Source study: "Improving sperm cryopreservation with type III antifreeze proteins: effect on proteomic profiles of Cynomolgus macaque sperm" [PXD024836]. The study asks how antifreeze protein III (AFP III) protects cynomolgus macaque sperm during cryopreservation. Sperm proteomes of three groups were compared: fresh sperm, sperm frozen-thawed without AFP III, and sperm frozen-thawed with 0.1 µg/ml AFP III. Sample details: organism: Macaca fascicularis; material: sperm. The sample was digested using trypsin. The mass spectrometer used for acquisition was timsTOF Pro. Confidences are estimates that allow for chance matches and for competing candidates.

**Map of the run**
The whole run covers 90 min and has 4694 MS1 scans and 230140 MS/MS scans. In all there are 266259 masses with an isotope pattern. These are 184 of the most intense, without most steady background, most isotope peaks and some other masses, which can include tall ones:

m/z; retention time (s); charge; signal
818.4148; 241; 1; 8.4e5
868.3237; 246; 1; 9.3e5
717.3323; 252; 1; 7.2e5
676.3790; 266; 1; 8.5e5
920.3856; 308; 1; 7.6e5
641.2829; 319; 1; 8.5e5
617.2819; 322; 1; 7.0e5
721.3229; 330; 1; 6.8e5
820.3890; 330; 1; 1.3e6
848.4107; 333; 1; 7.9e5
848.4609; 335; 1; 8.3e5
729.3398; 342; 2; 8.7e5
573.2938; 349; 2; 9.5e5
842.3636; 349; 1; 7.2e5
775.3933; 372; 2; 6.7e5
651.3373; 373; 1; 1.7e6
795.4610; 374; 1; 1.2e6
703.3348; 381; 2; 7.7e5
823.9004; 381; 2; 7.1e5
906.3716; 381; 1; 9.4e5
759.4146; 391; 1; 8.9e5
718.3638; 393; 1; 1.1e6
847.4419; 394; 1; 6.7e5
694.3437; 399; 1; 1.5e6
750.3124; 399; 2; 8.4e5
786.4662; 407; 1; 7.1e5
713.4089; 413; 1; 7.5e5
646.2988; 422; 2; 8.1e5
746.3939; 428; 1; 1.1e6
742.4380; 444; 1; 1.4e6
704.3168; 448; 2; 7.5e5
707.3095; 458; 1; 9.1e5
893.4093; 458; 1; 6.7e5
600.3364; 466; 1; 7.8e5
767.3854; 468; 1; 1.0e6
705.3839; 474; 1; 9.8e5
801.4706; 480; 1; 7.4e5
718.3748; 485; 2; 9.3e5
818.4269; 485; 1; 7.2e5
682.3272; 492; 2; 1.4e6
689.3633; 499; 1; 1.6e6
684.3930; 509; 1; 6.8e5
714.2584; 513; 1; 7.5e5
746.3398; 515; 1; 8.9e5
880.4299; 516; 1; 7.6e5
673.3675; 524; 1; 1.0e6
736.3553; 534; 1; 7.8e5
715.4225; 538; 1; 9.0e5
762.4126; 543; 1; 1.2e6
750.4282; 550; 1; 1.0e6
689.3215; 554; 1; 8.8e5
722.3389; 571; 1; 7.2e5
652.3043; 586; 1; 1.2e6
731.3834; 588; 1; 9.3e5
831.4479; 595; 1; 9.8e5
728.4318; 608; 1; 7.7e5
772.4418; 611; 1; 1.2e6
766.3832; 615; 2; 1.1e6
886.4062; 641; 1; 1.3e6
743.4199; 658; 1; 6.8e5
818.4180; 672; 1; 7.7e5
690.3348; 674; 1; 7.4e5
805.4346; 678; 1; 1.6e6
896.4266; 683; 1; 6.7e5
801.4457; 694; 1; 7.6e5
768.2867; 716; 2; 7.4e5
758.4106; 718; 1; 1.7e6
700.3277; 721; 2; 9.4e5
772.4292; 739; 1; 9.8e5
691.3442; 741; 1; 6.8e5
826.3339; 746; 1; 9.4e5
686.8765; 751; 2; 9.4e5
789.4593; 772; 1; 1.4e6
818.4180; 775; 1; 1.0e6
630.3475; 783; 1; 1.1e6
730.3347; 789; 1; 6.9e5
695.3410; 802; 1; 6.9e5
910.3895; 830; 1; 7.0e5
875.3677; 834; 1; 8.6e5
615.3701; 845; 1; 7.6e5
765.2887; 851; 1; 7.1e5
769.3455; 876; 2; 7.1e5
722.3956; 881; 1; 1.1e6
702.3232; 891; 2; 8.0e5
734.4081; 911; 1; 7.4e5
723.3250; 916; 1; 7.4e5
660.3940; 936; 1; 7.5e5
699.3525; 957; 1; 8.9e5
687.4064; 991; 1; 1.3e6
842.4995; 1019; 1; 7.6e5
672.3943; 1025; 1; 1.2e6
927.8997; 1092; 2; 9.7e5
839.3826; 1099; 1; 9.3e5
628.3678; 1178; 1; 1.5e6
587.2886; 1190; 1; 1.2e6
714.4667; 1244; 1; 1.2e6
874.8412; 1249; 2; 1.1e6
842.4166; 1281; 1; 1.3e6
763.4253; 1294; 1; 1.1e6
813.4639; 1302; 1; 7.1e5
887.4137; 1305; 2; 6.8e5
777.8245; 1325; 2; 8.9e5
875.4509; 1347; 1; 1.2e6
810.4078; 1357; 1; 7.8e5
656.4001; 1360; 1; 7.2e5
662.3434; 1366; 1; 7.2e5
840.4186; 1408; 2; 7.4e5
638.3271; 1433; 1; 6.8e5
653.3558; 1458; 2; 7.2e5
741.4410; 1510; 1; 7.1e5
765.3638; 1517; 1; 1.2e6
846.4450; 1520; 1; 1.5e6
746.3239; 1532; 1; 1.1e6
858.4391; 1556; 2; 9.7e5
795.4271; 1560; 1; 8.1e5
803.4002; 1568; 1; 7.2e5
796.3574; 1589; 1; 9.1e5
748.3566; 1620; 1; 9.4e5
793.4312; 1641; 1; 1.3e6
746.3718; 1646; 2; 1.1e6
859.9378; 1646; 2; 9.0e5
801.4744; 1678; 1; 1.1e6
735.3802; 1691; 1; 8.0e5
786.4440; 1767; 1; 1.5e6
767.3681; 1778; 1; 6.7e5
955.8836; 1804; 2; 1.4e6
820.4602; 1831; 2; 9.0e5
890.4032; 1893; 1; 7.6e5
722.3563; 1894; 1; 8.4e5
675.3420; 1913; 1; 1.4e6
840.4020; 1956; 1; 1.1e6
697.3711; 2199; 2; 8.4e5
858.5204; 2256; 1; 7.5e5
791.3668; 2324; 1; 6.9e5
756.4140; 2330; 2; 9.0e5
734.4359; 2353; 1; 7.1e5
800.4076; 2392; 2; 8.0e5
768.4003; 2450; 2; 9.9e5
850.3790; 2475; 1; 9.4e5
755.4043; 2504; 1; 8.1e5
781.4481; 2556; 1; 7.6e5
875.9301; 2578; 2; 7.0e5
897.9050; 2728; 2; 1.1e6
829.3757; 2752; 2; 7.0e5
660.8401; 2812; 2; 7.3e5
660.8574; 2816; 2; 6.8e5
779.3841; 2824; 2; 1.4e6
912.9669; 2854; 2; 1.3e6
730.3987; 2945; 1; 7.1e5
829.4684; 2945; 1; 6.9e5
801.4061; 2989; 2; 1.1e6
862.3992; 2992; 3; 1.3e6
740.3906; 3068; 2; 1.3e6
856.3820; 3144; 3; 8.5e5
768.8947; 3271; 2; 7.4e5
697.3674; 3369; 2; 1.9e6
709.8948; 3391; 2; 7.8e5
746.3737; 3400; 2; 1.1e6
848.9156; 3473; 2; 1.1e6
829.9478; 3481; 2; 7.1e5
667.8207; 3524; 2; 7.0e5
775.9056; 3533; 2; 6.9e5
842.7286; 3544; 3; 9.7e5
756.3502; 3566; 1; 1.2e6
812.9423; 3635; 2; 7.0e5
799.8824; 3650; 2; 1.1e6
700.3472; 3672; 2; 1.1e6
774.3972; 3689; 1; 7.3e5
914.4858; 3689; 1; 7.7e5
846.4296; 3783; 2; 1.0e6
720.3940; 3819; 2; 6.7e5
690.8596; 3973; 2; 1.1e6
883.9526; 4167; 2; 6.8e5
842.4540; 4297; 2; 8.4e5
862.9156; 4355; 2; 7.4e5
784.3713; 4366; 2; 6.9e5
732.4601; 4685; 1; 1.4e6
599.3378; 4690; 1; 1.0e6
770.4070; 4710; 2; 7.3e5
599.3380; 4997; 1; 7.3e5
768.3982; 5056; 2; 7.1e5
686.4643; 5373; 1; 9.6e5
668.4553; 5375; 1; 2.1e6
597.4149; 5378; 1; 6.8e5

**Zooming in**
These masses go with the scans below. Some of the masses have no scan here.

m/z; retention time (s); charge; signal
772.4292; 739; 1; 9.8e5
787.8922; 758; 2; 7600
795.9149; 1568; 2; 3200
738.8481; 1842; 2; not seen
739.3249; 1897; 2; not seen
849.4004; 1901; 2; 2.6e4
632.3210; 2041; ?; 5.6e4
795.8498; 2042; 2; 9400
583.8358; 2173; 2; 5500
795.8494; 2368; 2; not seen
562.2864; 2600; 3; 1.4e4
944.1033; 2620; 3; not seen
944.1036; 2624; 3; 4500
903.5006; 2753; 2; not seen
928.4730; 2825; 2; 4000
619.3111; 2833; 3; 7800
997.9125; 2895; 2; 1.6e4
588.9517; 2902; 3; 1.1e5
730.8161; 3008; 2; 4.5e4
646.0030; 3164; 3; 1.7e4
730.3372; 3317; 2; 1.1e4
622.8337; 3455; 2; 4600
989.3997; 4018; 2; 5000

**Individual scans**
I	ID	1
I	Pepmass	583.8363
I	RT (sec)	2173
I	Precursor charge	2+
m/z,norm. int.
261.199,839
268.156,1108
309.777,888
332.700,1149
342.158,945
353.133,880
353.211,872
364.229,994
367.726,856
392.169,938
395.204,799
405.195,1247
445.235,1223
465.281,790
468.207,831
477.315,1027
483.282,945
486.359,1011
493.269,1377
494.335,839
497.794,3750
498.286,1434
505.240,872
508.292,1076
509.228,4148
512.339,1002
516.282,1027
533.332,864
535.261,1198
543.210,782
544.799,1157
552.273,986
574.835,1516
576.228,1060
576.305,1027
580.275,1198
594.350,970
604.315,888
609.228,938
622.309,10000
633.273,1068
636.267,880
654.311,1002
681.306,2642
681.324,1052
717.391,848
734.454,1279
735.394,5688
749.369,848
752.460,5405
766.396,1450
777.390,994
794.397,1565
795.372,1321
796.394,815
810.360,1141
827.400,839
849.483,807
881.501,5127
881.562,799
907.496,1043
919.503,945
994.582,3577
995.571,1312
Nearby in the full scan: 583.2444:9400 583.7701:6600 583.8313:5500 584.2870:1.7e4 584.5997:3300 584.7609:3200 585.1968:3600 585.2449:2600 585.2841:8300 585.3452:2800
What each peak is: 364.229 [int HLI] | 367.726 [y6-H2O 2+] | 445.235 [b8-H2O 2+] | 477.315 [int HLIL] | 486.359 [y4] | 493.269 [int EHLI] | 497.794 [y8 2+] | 509.228 [int LEEH] | 574.835 [parent-H2O 2+] | 681.324 [b6] | 734.454 [y6-H2O] | 752.460 [y6] | 794.397 [b7] | 881.501 [y7] | 994.582 [y8]
Candidate sequences:
#1 TALEEHLILK | near certain

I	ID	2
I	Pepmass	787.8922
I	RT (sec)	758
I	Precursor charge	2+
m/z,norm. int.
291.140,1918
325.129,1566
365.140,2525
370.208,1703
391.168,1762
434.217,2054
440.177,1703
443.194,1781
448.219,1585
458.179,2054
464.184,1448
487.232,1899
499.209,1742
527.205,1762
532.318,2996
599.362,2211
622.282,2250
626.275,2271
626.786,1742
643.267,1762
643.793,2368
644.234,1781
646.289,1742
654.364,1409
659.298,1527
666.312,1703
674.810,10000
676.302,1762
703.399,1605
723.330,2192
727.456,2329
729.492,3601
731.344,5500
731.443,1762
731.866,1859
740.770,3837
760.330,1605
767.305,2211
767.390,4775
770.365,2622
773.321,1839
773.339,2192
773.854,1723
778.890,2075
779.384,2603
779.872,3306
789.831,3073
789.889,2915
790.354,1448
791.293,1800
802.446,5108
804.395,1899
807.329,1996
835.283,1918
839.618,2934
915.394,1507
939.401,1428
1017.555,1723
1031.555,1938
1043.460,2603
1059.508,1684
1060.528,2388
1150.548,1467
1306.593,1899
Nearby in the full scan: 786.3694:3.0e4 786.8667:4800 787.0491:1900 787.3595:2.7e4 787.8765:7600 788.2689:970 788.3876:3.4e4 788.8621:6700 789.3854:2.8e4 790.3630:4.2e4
What each peak is: 440.177 [y4-H2O] | 527.205 [y5-H2O] | 532.318 [b5] | 626.275 [y12 2+] | 674.810 [y13 2+] | 731.344 [y14 2+] | 773.339 [y7] | 778.890 [parent-H2O 2+] | 779.384 [parent-NH3 2+] | 802.446 [b8] | 915.394 [y9] | 1043.460 [y10]
Candidate sequences:
#1 LIPAHQAADLSSNTH | toss-up

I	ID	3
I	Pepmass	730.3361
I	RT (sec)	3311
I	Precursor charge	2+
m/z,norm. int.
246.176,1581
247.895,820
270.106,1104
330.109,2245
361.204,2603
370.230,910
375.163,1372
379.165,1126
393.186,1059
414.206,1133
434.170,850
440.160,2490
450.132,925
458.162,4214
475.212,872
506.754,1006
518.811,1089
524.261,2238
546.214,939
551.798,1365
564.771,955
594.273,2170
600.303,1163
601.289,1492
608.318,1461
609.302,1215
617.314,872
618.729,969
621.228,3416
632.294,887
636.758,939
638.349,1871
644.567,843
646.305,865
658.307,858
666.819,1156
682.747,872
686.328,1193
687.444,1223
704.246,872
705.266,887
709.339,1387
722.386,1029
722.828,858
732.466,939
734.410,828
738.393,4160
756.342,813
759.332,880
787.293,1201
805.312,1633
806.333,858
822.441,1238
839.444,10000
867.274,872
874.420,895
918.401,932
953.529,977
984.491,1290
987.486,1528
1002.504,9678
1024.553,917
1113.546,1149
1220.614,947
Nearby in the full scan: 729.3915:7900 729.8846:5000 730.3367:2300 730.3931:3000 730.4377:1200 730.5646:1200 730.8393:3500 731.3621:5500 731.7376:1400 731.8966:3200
What each peak is: 246.176 [y2] | 330.109 [b3] | 361.204 [y3] | 440.160 [b4-H2O] | 458.162 [b4] | 524.261 [y4] | 600.303 [y10-H2O 2+] | 609.302 [y10 2+] | 621.228 [b5] | 738.393 [y6] | 805.312 [b7-H2O] | 839.444 [y7] | 918.401 [b8-H2O] | 984.491 [y8-H2O] | 1002.504 [y8] | 1113.546 [y9-NH3]
Candidate sequences:
#1 C(pyrocam)VSQYTTIYDVK | likely

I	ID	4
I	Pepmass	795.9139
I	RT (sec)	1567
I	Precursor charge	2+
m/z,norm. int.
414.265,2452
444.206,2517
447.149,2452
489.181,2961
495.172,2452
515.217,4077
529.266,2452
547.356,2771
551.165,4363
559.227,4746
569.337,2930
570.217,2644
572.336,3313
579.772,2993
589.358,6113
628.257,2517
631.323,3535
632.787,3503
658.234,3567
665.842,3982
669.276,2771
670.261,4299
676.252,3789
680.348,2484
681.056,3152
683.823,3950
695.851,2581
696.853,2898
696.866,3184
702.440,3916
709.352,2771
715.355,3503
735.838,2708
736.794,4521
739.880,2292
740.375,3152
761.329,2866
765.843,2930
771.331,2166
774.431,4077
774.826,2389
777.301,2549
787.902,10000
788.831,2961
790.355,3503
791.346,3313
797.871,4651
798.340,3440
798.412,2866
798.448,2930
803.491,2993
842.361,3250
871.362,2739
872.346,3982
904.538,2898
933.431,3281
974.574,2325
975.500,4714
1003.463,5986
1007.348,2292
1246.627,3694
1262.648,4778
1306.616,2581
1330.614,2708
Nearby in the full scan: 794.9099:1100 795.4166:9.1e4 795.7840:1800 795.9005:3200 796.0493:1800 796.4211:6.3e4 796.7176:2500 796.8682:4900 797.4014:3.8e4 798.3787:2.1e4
What each peak is: 414.265 [y3-NH3] | 444.206 [b4] | 559.227 [b5] | 572.336 [y5-NH3] | 589.358 [y5] | 669.276 [b6-H2O] | 670.261 [b6-NH3] | 695.851 [y12 2+] | 702.440 [y6] | 803.491 [y7] | 871.362 [b8-H2O] | 872.346 [b8-NH3] | 904.538 [y8] | 1262.648 [y11]
Candidate sequences:
#1 LSQDDQTTIASLK(carb)K | likely
#2 LSQDDQTTIASLKK(carb) | long shot

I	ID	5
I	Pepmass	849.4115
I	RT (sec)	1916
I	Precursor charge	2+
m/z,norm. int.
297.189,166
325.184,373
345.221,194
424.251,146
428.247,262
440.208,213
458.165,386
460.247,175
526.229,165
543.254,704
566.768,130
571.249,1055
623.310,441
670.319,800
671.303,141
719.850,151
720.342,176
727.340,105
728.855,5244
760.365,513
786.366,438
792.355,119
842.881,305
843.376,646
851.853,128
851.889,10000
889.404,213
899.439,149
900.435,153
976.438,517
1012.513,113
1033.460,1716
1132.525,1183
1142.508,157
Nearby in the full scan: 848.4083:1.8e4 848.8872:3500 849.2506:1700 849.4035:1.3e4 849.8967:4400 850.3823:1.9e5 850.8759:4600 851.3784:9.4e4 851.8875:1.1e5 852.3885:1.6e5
What each peak is: 428.247 [y4] | 786.366 [y7] | 899.439 [y8] | 900.435 [y8 13C] | 1012.513 [y9]
Candidate sequences:
#1 DNLQSQILQDDPPSK | very likely

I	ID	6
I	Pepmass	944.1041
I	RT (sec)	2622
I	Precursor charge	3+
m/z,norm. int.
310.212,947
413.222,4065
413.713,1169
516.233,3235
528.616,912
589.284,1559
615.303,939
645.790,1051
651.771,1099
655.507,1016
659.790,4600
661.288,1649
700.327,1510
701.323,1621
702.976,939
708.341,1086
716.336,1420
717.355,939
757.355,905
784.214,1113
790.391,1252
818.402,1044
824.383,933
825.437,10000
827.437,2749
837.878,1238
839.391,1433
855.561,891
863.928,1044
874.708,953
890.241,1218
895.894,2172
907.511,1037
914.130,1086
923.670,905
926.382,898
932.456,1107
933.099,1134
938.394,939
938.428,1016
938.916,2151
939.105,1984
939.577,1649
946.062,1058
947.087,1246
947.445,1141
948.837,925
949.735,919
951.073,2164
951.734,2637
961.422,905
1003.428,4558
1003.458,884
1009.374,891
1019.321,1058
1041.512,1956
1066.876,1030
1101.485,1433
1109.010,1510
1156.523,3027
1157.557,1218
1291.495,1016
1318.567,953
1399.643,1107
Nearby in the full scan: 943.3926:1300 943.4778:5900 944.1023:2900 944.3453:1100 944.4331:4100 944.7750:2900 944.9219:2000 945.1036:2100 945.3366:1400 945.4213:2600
What each peak is: 310.212 [int PLV] | 413.222 [y7 2+] | 516.233 [y4] | 589.284 [b5] | 615.303 [y5] | 659.790 [b11 2+] | 700.327 [y12 2+] | 716.336 [b12 2+] | 717.355 [b6] | 818.402 [b7] | 825.437 [y7] | 837.878 [b14 2+] | 938.428 [parent-NH3 3+] | 938.916 [b16 2+] | 947.445 [b8] | 1003.428 [b17 2+] | 1041.512 [y9] | 1156.523 [y10] | 1318.567 [b11] | 1399.643 [y12]
Candidate sequences:
#1 KYPEAQTENQEIGWDSEPLVDPER | very likely

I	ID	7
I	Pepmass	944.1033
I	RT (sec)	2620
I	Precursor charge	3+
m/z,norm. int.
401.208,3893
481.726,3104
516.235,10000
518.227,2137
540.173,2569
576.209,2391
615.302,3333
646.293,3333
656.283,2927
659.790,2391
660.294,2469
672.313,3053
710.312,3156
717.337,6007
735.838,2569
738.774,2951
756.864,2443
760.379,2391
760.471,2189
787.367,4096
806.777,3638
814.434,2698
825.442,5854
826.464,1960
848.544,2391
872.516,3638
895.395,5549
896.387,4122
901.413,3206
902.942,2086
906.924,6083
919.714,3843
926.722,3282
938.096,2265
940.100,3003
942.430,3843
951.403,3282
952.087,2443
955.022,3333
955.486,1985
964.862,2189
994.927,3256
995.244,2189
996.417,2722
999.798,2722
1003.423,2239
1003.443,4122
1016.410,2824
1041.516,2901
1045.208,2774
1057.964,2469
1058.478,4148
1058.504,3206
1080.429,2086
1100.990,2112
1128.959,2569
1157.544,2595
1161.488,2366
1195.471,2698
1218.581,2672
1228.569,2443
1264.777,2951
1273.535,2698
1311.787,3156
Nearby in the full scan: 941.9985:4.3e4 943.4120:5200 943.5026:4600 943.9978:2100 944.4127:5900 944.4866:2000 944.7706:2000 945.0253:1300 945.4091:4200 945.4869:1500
Same precursor as scan 6 and at about the same time. Shared peaks include scan 6's b11 2+, b17 2+, y4, y5, y7 and y9.
What each peak is: 401.208 [y3] | 516.235 [y4] | 615.302 [y5] | 656.283 [int PEAQTE] | 659.790 [b11 2+] | 660.294 [b11 2+ 13C] | 717.337 [b6] | 735.838 [b13-H2O 2+] | 756.864 [y13 2+] | 825.442 [y7] | 895.395 [b15 2+] | 938.096 [parent-H2O 3+] | 942.430 [y16 2+] | 994.927 [b17-NH3 2+] | 1003.443 [b17 2+] | 1041.516 [y9]
Candidate sequences:
#1 KYPEAQTENQEIGWDSEPLVDPER | very likely

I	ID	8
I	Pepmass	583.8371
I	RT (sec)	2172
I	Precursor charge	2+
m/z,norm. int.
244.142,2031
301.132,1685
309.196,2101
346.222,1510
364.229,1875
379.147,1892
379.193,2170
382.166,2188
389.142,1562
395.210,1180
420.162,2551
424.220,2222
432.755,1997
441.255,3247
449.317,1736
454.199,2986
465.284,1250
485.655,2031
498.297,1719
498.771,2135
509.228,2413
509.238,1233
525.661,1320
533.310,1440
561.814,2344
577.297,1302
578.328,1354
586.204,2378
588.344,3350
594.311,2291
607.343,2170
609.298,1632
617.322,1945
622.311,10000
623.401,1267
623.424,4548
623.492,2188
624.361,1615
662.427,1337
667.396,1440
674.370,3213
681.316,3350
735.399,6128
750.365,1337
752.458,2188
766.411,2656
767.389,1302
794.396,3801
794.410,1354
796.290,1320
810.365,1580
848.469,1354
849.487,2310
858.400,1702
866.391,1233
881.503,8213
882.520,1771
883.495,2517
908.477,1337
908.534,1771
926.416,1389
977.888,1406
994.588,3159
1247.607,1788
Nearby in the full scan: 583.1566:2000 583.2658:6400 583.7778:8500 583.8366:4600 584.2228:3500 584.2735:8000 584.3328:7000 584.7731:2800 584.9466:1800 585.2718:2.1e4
Same precursor as scan 1 and at about the same time. The peaks in common include scan 1's b6, b7, y6, y7 and y8.
What each peak is: 441.255 [y7 2+] | 533.310 [y9 2+] | 623.424 [y5] | 681.316 [b6] | 752.458 [y6] | 794.410 [b7] | 881.503 [y7] | 994.588 [y8]
Candidate sequences:
#1 TALEEHLILK | near certain

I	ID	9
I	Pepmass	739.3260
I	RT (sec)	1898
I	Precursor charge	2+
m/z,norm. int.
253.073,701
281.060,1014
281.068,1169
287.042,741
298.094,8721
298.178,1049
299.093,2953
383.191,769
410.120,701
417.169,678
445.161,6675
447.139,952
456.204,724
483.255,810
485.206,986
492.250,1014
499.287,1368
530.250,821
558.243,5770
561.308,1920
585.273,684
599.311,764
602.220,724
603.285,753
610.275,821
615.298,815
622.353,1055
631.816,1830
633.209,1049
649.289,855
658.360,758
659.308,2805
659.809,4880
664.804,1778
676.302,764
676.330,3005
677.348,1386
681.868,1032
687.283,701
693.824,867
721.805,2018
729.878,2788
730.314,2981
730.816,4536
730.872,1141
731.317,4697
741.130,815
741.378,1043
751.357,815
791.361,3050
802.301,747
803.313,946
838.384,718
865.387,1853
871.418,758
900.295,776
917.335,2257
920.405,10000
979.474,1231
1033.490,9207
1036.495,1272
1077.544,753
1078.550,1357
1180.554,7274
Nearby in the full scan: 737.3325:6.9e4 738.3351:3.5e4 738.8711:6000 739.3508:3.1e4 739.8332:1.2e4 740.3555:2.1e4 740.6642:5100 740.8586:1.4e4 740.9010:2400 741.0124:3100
What each peak is: 298.094 [b2] | 417.169 [a3] | 445.161 [b3] | 530.250 [a4] | 558.243 [b4] | 561.308 [y4] | 659.308 [y10 2+] | 676.330 [y5] | 687.283 [b5] | 730.314 [parent-H2O 2+] | 730.816 [parent-NH3 2+] | 731.317 [parent-NH3 2+ 13C] | 791.361 [y6] | 802.301 [b6] | 917.335 [b7] | 920.405 [y7] | 1033.490 [y8] | 1180.554 [y9]
Candidate sequences:
#1 C(cam)HFIEDDC(cam)LLR | near certain

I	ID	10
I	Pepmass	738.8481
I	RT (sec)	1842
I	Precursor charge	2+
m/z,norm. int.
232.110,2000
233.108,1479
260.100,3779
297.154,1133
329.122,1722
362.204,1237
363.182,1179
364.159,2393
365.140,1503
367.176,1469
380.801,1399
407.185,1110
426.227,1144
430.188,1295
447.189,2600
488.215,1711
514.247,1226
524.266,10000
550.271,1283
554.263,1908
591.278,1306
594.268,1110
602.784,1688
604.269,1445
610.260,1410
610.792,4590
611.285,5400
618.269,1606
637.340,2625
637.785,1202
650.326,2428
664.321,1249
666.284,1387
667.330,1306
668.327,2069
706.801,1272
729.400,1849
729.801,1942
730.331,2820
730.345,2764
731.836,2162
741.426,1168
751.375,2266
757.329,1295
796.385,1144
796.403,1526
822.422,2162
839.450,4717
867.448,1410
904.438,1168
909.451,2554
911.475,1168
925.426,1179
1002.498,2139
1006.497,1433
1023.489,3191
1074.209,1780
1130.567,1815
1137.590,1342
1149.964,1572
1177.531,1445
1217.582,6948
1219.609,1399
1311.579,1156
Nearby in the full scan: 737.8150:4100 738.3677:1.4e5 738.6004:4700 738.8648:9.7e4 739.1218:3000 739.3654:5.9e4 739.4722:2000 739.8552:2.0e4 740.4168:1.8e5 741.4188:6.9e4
What each peak is: 232.110 [a2] | 260.100 [b2] | 329.122 [b3-H2O] | 524.266 [y4] | 637.340 [y5] | 650.326 [y11-NH3 2+] | 730.345 [parent-NH3 2+] | 822.422 [y7-NH3] | 839.450 [y7] | 1002.498 [y8] | 1130.567 [y9] | 1217.582 [y10]
Candidate sequences:
#1 C(cam)VSQYTTIYDVK | very likely

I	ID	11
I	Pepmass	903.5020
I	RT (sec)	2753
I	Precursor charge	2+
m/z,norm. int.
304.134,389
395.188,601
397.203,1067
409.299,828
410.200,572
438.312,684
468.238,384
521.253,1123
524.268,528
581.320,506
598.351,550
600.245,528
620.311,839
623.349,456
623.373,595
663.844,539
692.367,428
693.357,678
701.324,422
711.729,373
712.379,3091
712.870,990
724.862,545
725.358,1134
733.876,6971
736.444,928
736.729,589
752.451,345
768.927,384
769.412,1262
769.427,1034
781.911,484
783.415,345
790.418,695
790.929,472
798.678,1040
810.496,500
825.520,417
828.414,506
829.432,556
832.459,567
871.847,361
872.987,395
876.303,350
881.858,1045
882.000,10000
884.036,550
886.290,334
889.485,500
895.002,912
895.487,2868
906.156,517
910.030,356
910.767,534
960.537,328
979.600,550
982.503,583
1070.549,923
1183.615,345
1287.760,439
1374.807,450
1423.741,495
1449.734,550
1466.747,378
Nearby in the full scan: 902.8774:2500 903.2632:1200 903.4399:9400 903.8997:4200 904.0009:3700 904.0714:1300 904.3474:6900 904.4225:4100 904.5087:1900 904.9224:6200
What each peak is: 397.203 [int LPGE] | 468.238 [int PGELA] | 521.253 [y5] | 623.373 [b6] | 725.358 [y14-NH3 2+] | 733.876 [y14 2+] | 781.911 [y15-NH3 2+] | 790.418 [y15 2+] | 828.414 [y8] | 1070.549 [y10] | 1449.734 [y14-NH3] | 1466.747 [y14]
Candidate sequences:
#1 LLLPGELAK(carb)HAVSEGTK | long shot

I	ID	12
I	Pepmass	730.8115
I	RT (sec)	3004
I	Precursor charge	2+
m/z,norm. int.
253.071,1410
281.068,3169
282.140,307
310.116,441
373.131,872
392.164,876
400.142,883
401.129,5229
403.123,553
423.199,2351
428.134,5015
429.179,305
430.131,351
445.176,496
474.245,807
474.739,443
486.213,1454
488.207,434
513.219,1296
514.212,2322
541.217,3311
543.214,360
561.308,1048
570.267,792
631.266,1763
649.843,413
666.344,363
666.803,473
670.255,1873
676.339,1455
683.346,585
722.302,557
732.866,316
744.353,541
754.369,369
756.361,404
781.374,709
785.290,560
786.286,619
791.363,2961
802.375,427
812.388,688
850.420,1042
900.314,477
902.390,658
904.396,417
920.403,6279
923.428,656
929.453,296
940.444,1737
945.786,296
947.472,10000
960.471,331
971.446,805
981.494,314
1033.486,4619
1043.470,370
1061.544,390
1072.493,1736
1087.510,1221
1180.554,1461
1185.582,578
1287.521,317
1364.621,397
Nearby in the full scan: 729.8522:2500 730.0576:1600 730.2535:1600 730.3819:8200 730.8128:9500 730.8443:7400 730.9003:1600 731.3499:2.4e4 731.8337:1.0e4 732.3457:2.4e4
Relative to scan 9, this peptide measures about 17.03 Da lighter. The peaks in common include scan 9's y4, y5, y6, y7, y8 and y9. Moved by the same mass: that scan's b2 to 281.068, b3 to 428.134, b4 to 541.217, b5 to 670.255, b6 to 785.290.
What each peak is: 253.071 [a2] | 281.068 [b2] | 400.142 [a3] | 428.134 [b3] | 513.219 [a4] | 541.217 [b4] | 561.308 [y4] | 670.255 [b5] | 676.339 [y5] | 722.302 [parent-NH3 2+] | 785.290 [b6] | 791.363 [y6] | 900.314 [b7] | 902.390 [y7-H2O] | 920.403 [y7] | 1033.486 [y8] | 1180.554 [y9]
Candidate sequences:
#1 C(pyrocam)HFIEDDC(cam)LLR | likely

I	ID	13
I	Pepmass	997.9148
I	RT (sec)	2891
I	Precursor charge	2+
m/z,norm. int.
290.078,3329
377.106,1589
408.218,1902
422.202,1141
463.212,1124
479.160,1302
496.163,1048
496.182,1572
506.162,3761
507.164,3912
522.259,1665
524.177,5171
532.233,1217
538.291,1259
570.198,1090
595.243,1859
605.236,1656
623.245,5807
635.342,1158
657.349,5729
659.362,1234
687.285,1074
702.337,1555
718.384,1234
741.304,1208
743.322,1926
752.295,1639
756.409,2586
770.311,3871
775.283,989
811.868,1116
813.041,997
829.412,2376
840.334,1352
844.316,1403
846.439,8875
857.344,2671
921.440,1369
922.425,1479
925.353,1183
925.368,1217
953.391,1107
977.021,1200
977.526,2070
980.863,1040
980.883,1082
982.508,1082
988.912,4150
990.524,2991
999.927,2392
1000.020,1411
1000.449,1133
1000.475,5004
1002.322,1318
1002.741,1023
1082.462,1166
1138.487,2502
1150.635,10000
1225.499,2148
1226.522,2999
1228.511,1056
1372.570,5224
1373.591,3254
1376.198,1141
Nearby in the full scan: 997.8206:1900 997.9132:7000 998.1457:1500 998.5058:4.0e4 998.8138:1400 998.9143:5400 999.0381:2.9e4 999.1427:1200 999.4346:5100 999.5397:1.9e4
What each peak is: 290.078 [b2] | 377.106 [b3] | 408.218 [y3] | 463.212 [int ESFV] | 496.182 [a4] | 506.162 [b4-H2O] | 522.259 [y4] | 524.177 [b4] | 532.233 [y9-H2O 2+] | 605.236 [b5-H2O] | 623.245 [b5] | 635.342 [y5] | 752.295 [b6-H2O] | 770.311 [b6] | 857.344 [b7] | 921.440 [y8] | 988.912 [parent-H2O 2+] | 1138.487 [y10] | 1225.499 [y11] | 1372.570 [y12]
Candidate sequences:
#1 C(cam)ESFVFSGC(cam)DGNLNNFK | near certain

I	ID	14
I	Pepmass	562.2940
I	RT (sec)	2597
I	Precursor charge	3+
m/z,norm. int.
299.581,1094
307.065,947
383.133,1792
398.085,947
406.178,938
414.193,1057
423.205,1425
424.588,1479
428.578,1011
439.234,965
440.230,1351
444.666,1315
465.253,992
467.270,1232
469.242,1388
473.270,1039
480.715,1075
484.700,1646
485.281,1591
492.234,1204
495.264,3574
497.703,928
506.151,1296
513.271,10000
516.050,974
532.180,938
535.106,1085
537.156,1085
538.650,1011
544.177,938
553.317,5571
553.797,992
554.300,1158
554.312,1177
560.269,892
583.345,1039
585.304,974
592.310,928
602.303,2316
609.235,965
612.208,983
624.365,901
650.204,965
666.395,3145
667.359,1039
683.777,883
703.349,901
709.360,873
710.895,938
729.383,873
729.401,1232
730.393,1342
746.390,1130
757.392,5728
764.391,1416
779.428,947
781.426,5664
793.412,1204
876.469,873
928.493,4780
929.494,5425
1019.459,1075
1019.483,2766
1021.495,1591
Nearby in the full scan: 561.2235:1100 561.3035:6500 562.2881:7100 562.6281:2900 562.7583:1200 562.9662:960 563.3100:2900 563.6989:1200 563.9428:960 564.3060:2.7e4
What each peak is: 423.205 [y3-NH3] | 440.230 [y3] | 485.281 [a5] | 495.264 [b5-H2O] | 513.271 [b5] | 553.317 [y4] | 592.310 [b6-H2O] | 666.395 [y5] | 729.383 [y12 2+] | 729.401 [a7] | 757.392 [b7] | 764.391 [y6-NH3] | 781.426 [y6] | 928.493 [y7] | 929.494 [y7 13C] | 1019.483 [b9]
Candidate sequences:
#1 ARPSTPFFDLLQHR | near certain

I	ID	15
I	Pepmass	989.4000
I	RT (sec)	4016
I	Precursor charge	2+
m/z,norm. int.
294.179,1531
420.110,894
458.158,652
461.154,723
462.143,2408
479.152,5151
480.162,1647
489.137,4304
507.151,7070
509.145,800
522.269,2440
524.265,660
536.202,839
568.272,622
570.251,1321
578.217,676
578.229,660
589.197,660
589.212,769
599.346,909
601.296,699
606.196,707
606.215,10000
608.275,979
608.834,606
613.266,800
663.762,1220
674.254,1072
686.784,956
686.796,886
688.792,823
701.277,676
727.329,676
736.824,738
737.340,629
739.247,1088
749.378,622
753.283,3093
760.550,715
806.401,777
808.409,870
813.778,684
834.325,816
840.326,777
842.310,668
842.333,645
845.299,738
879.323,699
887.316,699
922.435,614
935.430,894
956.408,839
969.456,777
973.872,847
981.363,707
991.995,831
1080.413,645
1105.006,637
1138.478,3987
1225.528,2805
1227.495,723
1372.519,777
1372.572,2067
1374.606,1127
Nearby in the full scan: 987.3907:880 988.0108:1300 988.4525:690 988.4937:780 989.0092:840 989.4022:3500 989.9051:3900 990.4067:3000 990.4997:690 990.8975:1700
What each peak is: 294.179 [y2] | 479.152 [a4] | 489.137 [b4-H2O] | 507.151 [b4] | 522.269 [y4] | 606.215 [b5] | 613.266 [y11 2+] | 686.796 [y12 2+] | 727.329 [y13-H2O 2+] | 749.378 [y6] | 753.283 [b6] | 806.401 [y7] | 840.326 [b7] | 879.323 [b8-H2O] | 1138.478 [y10] | 1225.528 [y11] | 1372.572 [y12]
Candidate sequences:
#1 C(pyrocam)ESFVFSGC(cam)DGNLNNFK | long shot

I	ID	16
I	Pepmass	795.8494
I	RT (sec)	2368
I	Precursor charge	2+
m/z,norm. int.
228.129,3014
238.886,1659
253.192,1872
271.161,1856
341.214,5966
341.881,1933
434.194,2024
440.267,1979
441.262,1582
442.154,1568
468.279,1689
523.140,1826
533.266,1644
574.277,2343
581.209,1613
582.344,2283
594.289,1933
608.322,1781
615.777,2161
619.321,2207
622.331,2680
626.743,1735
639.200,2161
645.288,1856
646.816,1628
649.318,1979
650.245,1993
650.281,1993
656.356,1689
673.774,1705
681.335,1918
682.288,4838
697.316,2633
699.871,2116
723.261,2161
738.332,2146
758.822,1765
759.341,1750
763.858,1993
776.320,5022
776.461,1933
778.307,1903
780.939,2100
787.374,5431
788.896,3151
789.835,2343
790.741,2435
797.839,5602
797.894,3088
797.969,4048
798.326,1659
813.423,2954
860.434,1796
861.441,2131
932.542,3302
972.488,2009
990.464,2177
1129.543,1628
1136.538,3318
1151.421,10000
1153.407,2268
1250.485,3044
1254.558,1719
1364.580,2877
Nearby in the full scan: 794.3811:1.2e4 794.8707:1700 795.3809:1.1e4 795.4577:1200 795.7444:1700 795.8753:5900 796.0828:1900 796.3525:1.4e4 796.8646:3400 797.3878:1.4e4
What each peak is: 228.129 [b2] | 341.214 [b3] | 645.288 [y5] | 673.774 [y11-NH3 2+] | 682.288 [y11 2+] | 1151.421 [y9] | 1250.485 [y10]
Candidate sequences:
#1 NILVDEM(ox)DMMHAR | likely
#2 NILVDEMDMM(ox)HAR | long shot
#3 NILVDEMDM(ox)MHAR | long shot

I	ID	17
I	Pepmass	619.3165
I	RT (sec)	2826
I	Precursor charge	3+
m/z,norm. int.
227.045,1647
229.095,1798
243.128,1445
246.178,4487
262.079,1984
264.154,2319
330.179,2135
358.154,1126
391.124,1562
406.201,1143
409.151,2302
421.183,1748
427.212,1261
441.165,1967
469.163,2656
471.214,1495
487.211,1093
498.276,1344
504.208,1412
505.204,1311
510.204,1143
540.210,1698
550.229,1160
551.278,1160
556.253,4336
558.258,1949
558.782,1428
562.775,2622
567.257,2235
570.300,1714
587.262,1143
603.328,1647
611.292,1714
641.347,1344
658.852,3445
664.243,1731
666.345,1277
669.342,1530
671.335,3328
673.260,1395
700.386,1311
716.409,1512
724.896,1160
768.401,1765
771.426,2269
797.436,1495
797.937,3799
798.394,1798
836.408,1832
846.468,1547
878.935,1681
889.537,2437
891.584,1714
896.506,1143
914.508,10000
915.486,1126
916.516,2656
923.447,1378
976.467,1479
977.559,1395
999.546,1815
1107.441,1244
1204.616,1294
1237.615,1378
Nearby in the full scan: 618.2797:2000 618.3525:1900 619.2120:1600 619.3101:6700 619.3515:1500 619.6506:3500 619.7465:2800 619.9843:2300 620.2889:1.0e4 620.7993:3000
What each peak is: 246.178 [y2] | 262.079 [b2] | 358.154 [int VEE] | 409.151 [b3] | 421.183 [int C(cam)FL] | 427.212 [int PTVE] | 550.229 [int C(cam)FLE] | 556.253 [int PTVEE] | 603.328 [y10 2+] | 611.292 [b10-H2O 2+] | 658.852 [y11-H2O 2+] | 669.342 [int PTVEEI] | 716.409 [y6] | 797.937 [y13 2+] | 896.506 [y8-H2O] | 914.508 [y8]
Candidate sequences:
#1 TC(cam)FLEYKPTVEEIVK | very likely

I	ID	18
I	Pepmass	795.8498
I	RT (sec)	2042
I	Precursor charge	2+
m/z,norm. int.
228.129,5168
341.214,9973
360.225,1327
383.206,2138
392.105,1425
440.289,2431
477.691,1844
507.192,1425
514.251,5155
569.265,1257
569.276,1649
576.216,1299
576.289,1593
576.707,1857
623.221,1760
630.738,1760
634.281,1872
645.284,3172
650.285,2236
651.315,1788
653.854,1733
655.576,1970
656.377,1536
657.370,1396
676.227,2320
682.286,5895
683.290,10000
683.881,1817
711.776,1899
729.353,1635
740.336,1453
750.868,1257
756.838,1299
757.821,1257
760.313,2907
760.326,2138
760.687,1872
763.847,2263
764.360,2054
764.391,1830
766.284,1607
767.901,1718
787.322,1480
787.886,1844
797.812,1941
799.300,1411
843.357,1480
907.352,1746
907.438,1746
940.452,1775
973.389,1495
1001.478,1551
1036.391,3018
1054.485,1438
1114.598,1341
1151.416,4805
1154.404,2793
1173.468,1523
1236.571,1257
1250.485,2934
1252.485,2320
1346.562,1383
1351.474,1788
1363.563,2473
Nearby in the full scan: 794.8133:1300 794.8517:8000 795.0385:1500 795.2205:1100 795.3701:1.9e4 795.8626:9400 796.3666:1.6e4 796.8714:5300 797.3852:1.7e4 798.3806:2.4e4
What each peak is: 228.129 [b2] | 341.214 [b3] | 383.206 [y3] | 392.105 [int DEM(ox)] | 440.289 [b4] | 514.251 [y4] | 576.216 [y9 2+] | 645.284 [y5] | 650.285 [y11-CH4SO 2+] | 682.286 [y11 2+] | 760.326 [y6] | 763.847 [parent-CH4SO 2+] | 843.357 [y7-CH4SO] | 907.352 [y7] | 1036.391 [y8] | 1151.416 [y9] | 1250.485 [y10] | 1346.562 [y11-NH3] | 1363.563 [y11]
Candidate sequences:
#1 NILVDEM(ox)DMMHAR | near certain

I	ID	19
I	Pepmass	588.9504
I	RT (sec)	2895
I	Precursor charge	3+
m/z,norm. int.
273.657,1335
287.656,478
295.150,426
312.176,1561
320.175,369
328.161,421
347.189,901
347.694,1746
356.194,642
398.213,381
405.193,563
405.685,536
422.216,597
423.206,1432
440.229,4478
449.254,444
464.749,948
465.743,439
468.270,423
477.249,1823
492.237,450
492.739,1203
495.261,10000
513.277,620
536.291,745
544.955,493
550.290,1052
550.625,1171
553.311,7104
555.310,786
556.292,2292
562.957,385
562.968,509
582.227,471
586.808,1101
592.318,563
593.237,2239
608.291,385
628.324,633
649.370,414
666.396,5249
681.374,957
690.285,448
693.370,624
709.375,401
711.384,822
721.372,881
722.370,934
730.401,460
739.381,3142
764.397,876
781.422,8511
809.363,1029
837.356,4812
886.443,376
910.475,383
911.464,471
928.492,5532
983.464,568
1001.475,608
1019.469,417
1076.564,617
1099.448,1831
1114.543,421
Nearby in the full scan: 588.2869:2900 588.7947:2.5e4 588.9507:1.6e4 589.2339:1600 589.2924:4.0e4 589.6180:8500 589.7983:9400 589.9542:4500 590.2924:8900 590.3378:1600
Compared with scan 14, the neutral mass is about 79.97 Da heavier. The peaks in common include scan 14's y3, y4, y5, y6 and y7. Shifted by that mass: scan 14's b5 to 593.237, b7 to 837.356, b9 to 1099.448.
What each peak is: 295.150 [y2-NH3] | 312.176 [y2] | 423.206 [y3-NH3] | 440.229 [y3] | 464.749 [y7 2+] | 495.261 [b5-H3PO4] | 536.291 [y4-NH3] | 553.311 [y4] | 556.292 [parent-H3PO4 3+] | 586.808 [y9 2+] | 592.318 [b6-H3PO4] | 593.237 [b5] | 628.324 [y10-H3PO4 2+] | 649.370 [y5-NH3] | 666.396 [y5] | 690.285 [b6] | 739.381 [b7-H3PO4] | 764.397 [y6-NH3] | 781.422 [y6] | 809.363 [a7] | 837.356 [b7] | 886.443 [b8-H3PO4] | 910.475 [y7-H2O] | 911.464 [y7-NH3] | 928.492 [y7] | 1001.475 [b9-H3PO4] | 1099.448 [b9]
Candidate sequences:
#1 ARPST(ph)PFFDLLQHR | likely
#2 ARPS(ph)TPFFDLLQHR | long shot

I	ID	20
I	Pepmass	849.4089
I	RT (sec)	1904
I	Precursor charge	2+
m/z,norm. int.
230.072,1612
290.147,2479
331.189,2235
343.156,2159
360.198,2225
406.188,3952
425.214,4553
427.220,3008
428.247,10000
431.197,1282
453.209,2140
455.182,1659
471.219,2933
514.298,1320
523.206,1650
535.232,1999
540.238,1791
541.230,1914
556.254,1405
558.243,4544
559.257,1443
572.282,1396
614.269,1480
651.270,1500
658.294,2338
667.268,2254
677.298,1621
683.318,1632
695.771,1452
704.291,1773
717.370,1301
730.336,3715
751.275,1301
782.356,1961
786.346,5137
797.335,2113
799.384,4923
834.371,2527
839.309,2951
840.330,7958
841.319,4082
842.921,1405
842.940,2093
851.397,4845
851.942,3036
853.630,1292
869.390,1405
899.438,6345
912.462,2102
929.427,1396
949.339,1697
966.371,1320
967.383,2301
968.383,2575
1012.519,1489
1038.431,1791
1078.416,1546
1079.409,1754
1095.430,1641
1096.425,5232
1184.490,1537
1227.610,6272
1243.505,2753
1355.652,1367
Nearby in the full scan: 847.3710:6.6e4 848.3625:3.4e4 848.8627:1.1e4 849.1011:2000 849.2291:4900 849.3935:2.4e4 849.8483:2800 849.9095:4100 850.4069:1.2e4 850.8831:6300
The same precursor as scan 5 and at about the same time. The peaks in common include scan 5's y4, y8 and y9.
What each peak is: 230.072 [b2] | 331.189 [y3] | 343.156 [b3] | 428.247 [y4] | 453.209 [b4-H2O] | 471.219 [b4] | 540.238 [b5-H2O] | 541.230 [b5-NH3] | 558.243 [b5] | 658.294 [y6] | 782.356 [b7-NH3] | 786.346 [y7] | 799.384 [b7] | 899.438 [y8] | 912.462 [b8] | 1012.519 [y9] | 1227.610 [y11] | 1355.652 [y12]
Candidate sequences:
#1 DNLQSQILQDDPPSK | near certain

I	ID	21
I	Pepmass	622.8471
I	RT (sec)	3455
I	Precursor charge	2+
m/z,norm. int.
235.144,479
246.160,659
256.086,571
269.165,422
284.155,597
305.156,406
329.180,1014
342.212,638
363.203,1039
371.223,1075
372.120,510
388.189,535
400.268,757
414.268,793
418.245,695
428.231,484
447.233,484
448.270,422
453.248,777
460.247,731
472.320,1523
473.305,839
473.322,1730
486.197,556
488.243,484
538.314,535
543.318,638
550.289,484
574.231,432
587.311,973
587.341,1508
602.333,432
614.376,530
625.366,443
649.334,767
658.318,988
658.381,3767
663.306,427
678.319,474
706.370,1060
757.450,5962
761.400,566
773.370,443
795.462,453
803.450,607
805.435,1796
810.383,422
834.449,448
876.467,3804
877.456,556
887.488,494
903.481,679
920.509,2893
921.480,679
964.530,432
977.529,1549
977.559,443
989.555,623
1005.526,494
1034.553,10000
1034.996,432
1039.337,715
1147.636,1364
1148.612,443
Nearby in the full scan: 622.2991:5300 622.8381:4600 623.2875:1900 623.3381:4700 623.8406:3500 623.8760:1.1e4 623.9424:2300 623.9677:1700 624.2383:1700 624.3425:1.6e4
What each peak is: 342.212 [y3-NH3] | 460.247 [a5] | 472.320 [y4] | 488.243 [b5] | 587.311 [b6] | 587.341 [y5] | 658.381 [y6] | 757.450 [y7] | 773.370 [b8] | 903.481 [y8-NH3] | 920.509 [y8] | 977.529 [y9] | 1034.553 [y10] | 1147.636 [y11]
Candidate sequences:
#1 PLGGYVADLLAR | near certain

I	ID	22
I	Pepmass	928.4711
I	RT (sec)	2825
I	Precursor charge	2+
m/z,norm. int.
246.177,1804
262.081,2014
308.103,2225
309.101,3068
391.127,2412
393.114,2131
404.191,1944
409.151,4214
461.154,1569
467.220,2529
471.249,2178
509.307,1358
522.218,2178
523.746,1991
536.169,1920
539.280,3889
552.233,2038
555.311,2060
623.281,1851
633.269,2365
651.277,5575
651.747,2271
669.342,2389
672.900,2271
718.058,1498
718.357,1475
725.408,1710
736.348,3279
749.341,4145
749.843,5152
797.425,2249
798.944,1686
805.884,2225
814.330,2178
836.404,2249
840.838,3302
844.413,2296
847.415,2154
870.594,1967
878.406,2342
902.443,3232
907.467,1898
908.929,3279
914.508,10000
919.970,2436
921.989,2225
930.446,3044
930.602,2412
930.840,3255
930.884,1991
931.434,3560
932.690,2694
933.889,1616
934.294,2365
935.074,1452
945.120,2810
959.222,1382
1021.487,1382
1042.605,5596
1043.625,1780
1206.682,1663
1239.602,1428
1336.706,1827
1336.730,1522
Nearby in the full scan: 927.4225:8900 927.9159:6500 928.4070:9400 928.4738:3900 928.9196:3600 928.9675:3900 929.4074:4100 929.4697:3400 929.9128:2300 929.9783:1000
The same neutral mass as scan 17, in a different charge state and at about the same time. Recurring here: scan 17's b2, b3, y2 and y8.
What each peak is: 246.177 [y2] | 262.081 [b2] | 409.151 [b3] | 623.281 [a5] | 633.269 [b5-H2O] | 651.277 [b5] | 669.342 [int PTVEEI] | 749.341 [b12 2+] | 749.843 [b12 2+ 13C] | 805.884 [b13 2+] | 814.330 [b6] | 914.508 [y8] | 919.970 [parent-NH3 2+] | 1021.487 [b8-H2O] | 1042.605 [y9] | 1239.602 [b10]
Candidate sequences:
#1 TC(cam)FLEYKPTVEEIVK | near certain

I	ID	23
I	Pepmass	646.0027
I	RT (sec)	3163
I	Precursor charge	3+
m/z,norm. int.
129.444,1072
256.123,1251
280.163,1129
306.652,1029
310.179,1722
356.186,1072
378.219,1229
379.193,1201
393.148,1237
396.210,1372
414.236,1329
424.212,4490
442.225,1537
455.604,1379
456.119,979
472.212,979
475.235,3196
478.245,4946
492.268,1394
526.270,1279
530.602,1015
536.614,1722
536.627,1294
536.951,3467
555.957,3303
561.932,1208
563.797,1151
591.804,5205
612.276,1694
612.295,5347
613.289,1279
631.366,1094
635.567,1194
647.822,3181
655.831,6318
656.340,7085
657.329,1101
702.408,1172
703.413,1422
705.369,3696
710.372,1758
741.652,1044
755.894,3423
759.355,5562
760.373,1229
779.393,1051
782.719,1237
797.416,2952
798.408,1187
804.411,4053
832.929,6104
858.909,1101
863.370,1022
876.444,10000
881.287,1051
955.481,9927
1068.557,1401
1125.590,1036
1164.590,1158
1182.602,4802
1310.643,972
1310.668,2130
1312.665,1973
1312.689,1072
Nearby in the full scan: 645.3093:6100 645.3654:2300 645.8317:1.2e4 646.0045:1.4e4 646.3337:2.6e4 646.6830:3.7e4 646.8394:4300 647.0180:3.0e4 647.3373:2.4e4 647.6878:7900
What each peak is: 306.652 [y4 2+] | 475.235 [y3] | 478.245 [y7 2+] | 526.270 [y8-NH3 2+] | 591.804 [y10 2+] | 612.295 [y4] | 655.831 [y11 2+] | 705.369 [y12 2+] | 755.894 [y13 2+] | 759.355 [y5] | 804.411 [y14 2+] | 832.929 [y15 2+] | 876.444 [y16 2+] | 955.481 [y7] | 1068.557 [y8] | 1125.590 [y9] | 1182.602 [y10] | 1310.668 [y11]
Candidate sequences:
#1 AISGPTVQGGLPVFHWNR | near certain

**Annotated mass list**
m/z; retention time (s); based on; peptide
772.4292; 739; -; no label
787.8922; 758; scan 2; LIPAHQAADLSSNTH (only a guess)
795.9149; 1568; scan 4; LSQDDQTTIASLK(carb)K (site uncertain)
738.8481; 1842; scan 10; C(cam)VSQYTTIYDVK
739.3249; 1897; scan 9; C(cam)HFIEDDC(cam)LLR
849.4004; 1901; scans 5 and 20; DNLQSQILQDDPPSK
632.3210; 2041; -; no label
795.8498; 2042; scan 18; NILVDEM(ox)DMMHAR
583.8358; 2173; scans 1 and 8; TALEEHLILK
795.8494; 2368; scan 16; NILVDEM(ox)DMMHAR (site uncertain)
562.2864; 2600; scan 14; ARPSTPFFDLLQHR
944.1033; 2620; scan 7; KYPEAQTENQEIGWDSEPLVDPER
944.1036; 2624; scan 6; KYPEAQTENQEIGWDSEPLVDPER
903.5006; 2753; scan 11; LLLPGELAK(carb)HAVSEGTK (only a guess)
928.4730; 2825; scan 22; TC(cam)FLEYKPTVEEIVK
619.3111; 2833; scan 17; TC(cam)FLEYKPTVEEIVK
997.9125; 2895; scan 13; C(cam)ESFVFSGC(cam)DGNLNNFK
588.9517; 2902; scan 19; ARPST(ph)PFFDLLQHR (site uncertain)
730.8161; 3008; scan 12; C(pyrocam)HFIEDDC(cam)LLR (uncertain)
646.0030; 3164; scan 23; AISGPTVQGGLPVFHWNR
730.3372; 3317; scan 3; C(pyrocam)VSQYTTIYDVK (uncertain)
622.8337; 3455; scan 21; PLGGYVADLLAR
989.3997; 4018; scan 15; C(pyrocam)ESFVFSGC(cam)DGNLNNFK (only a guess)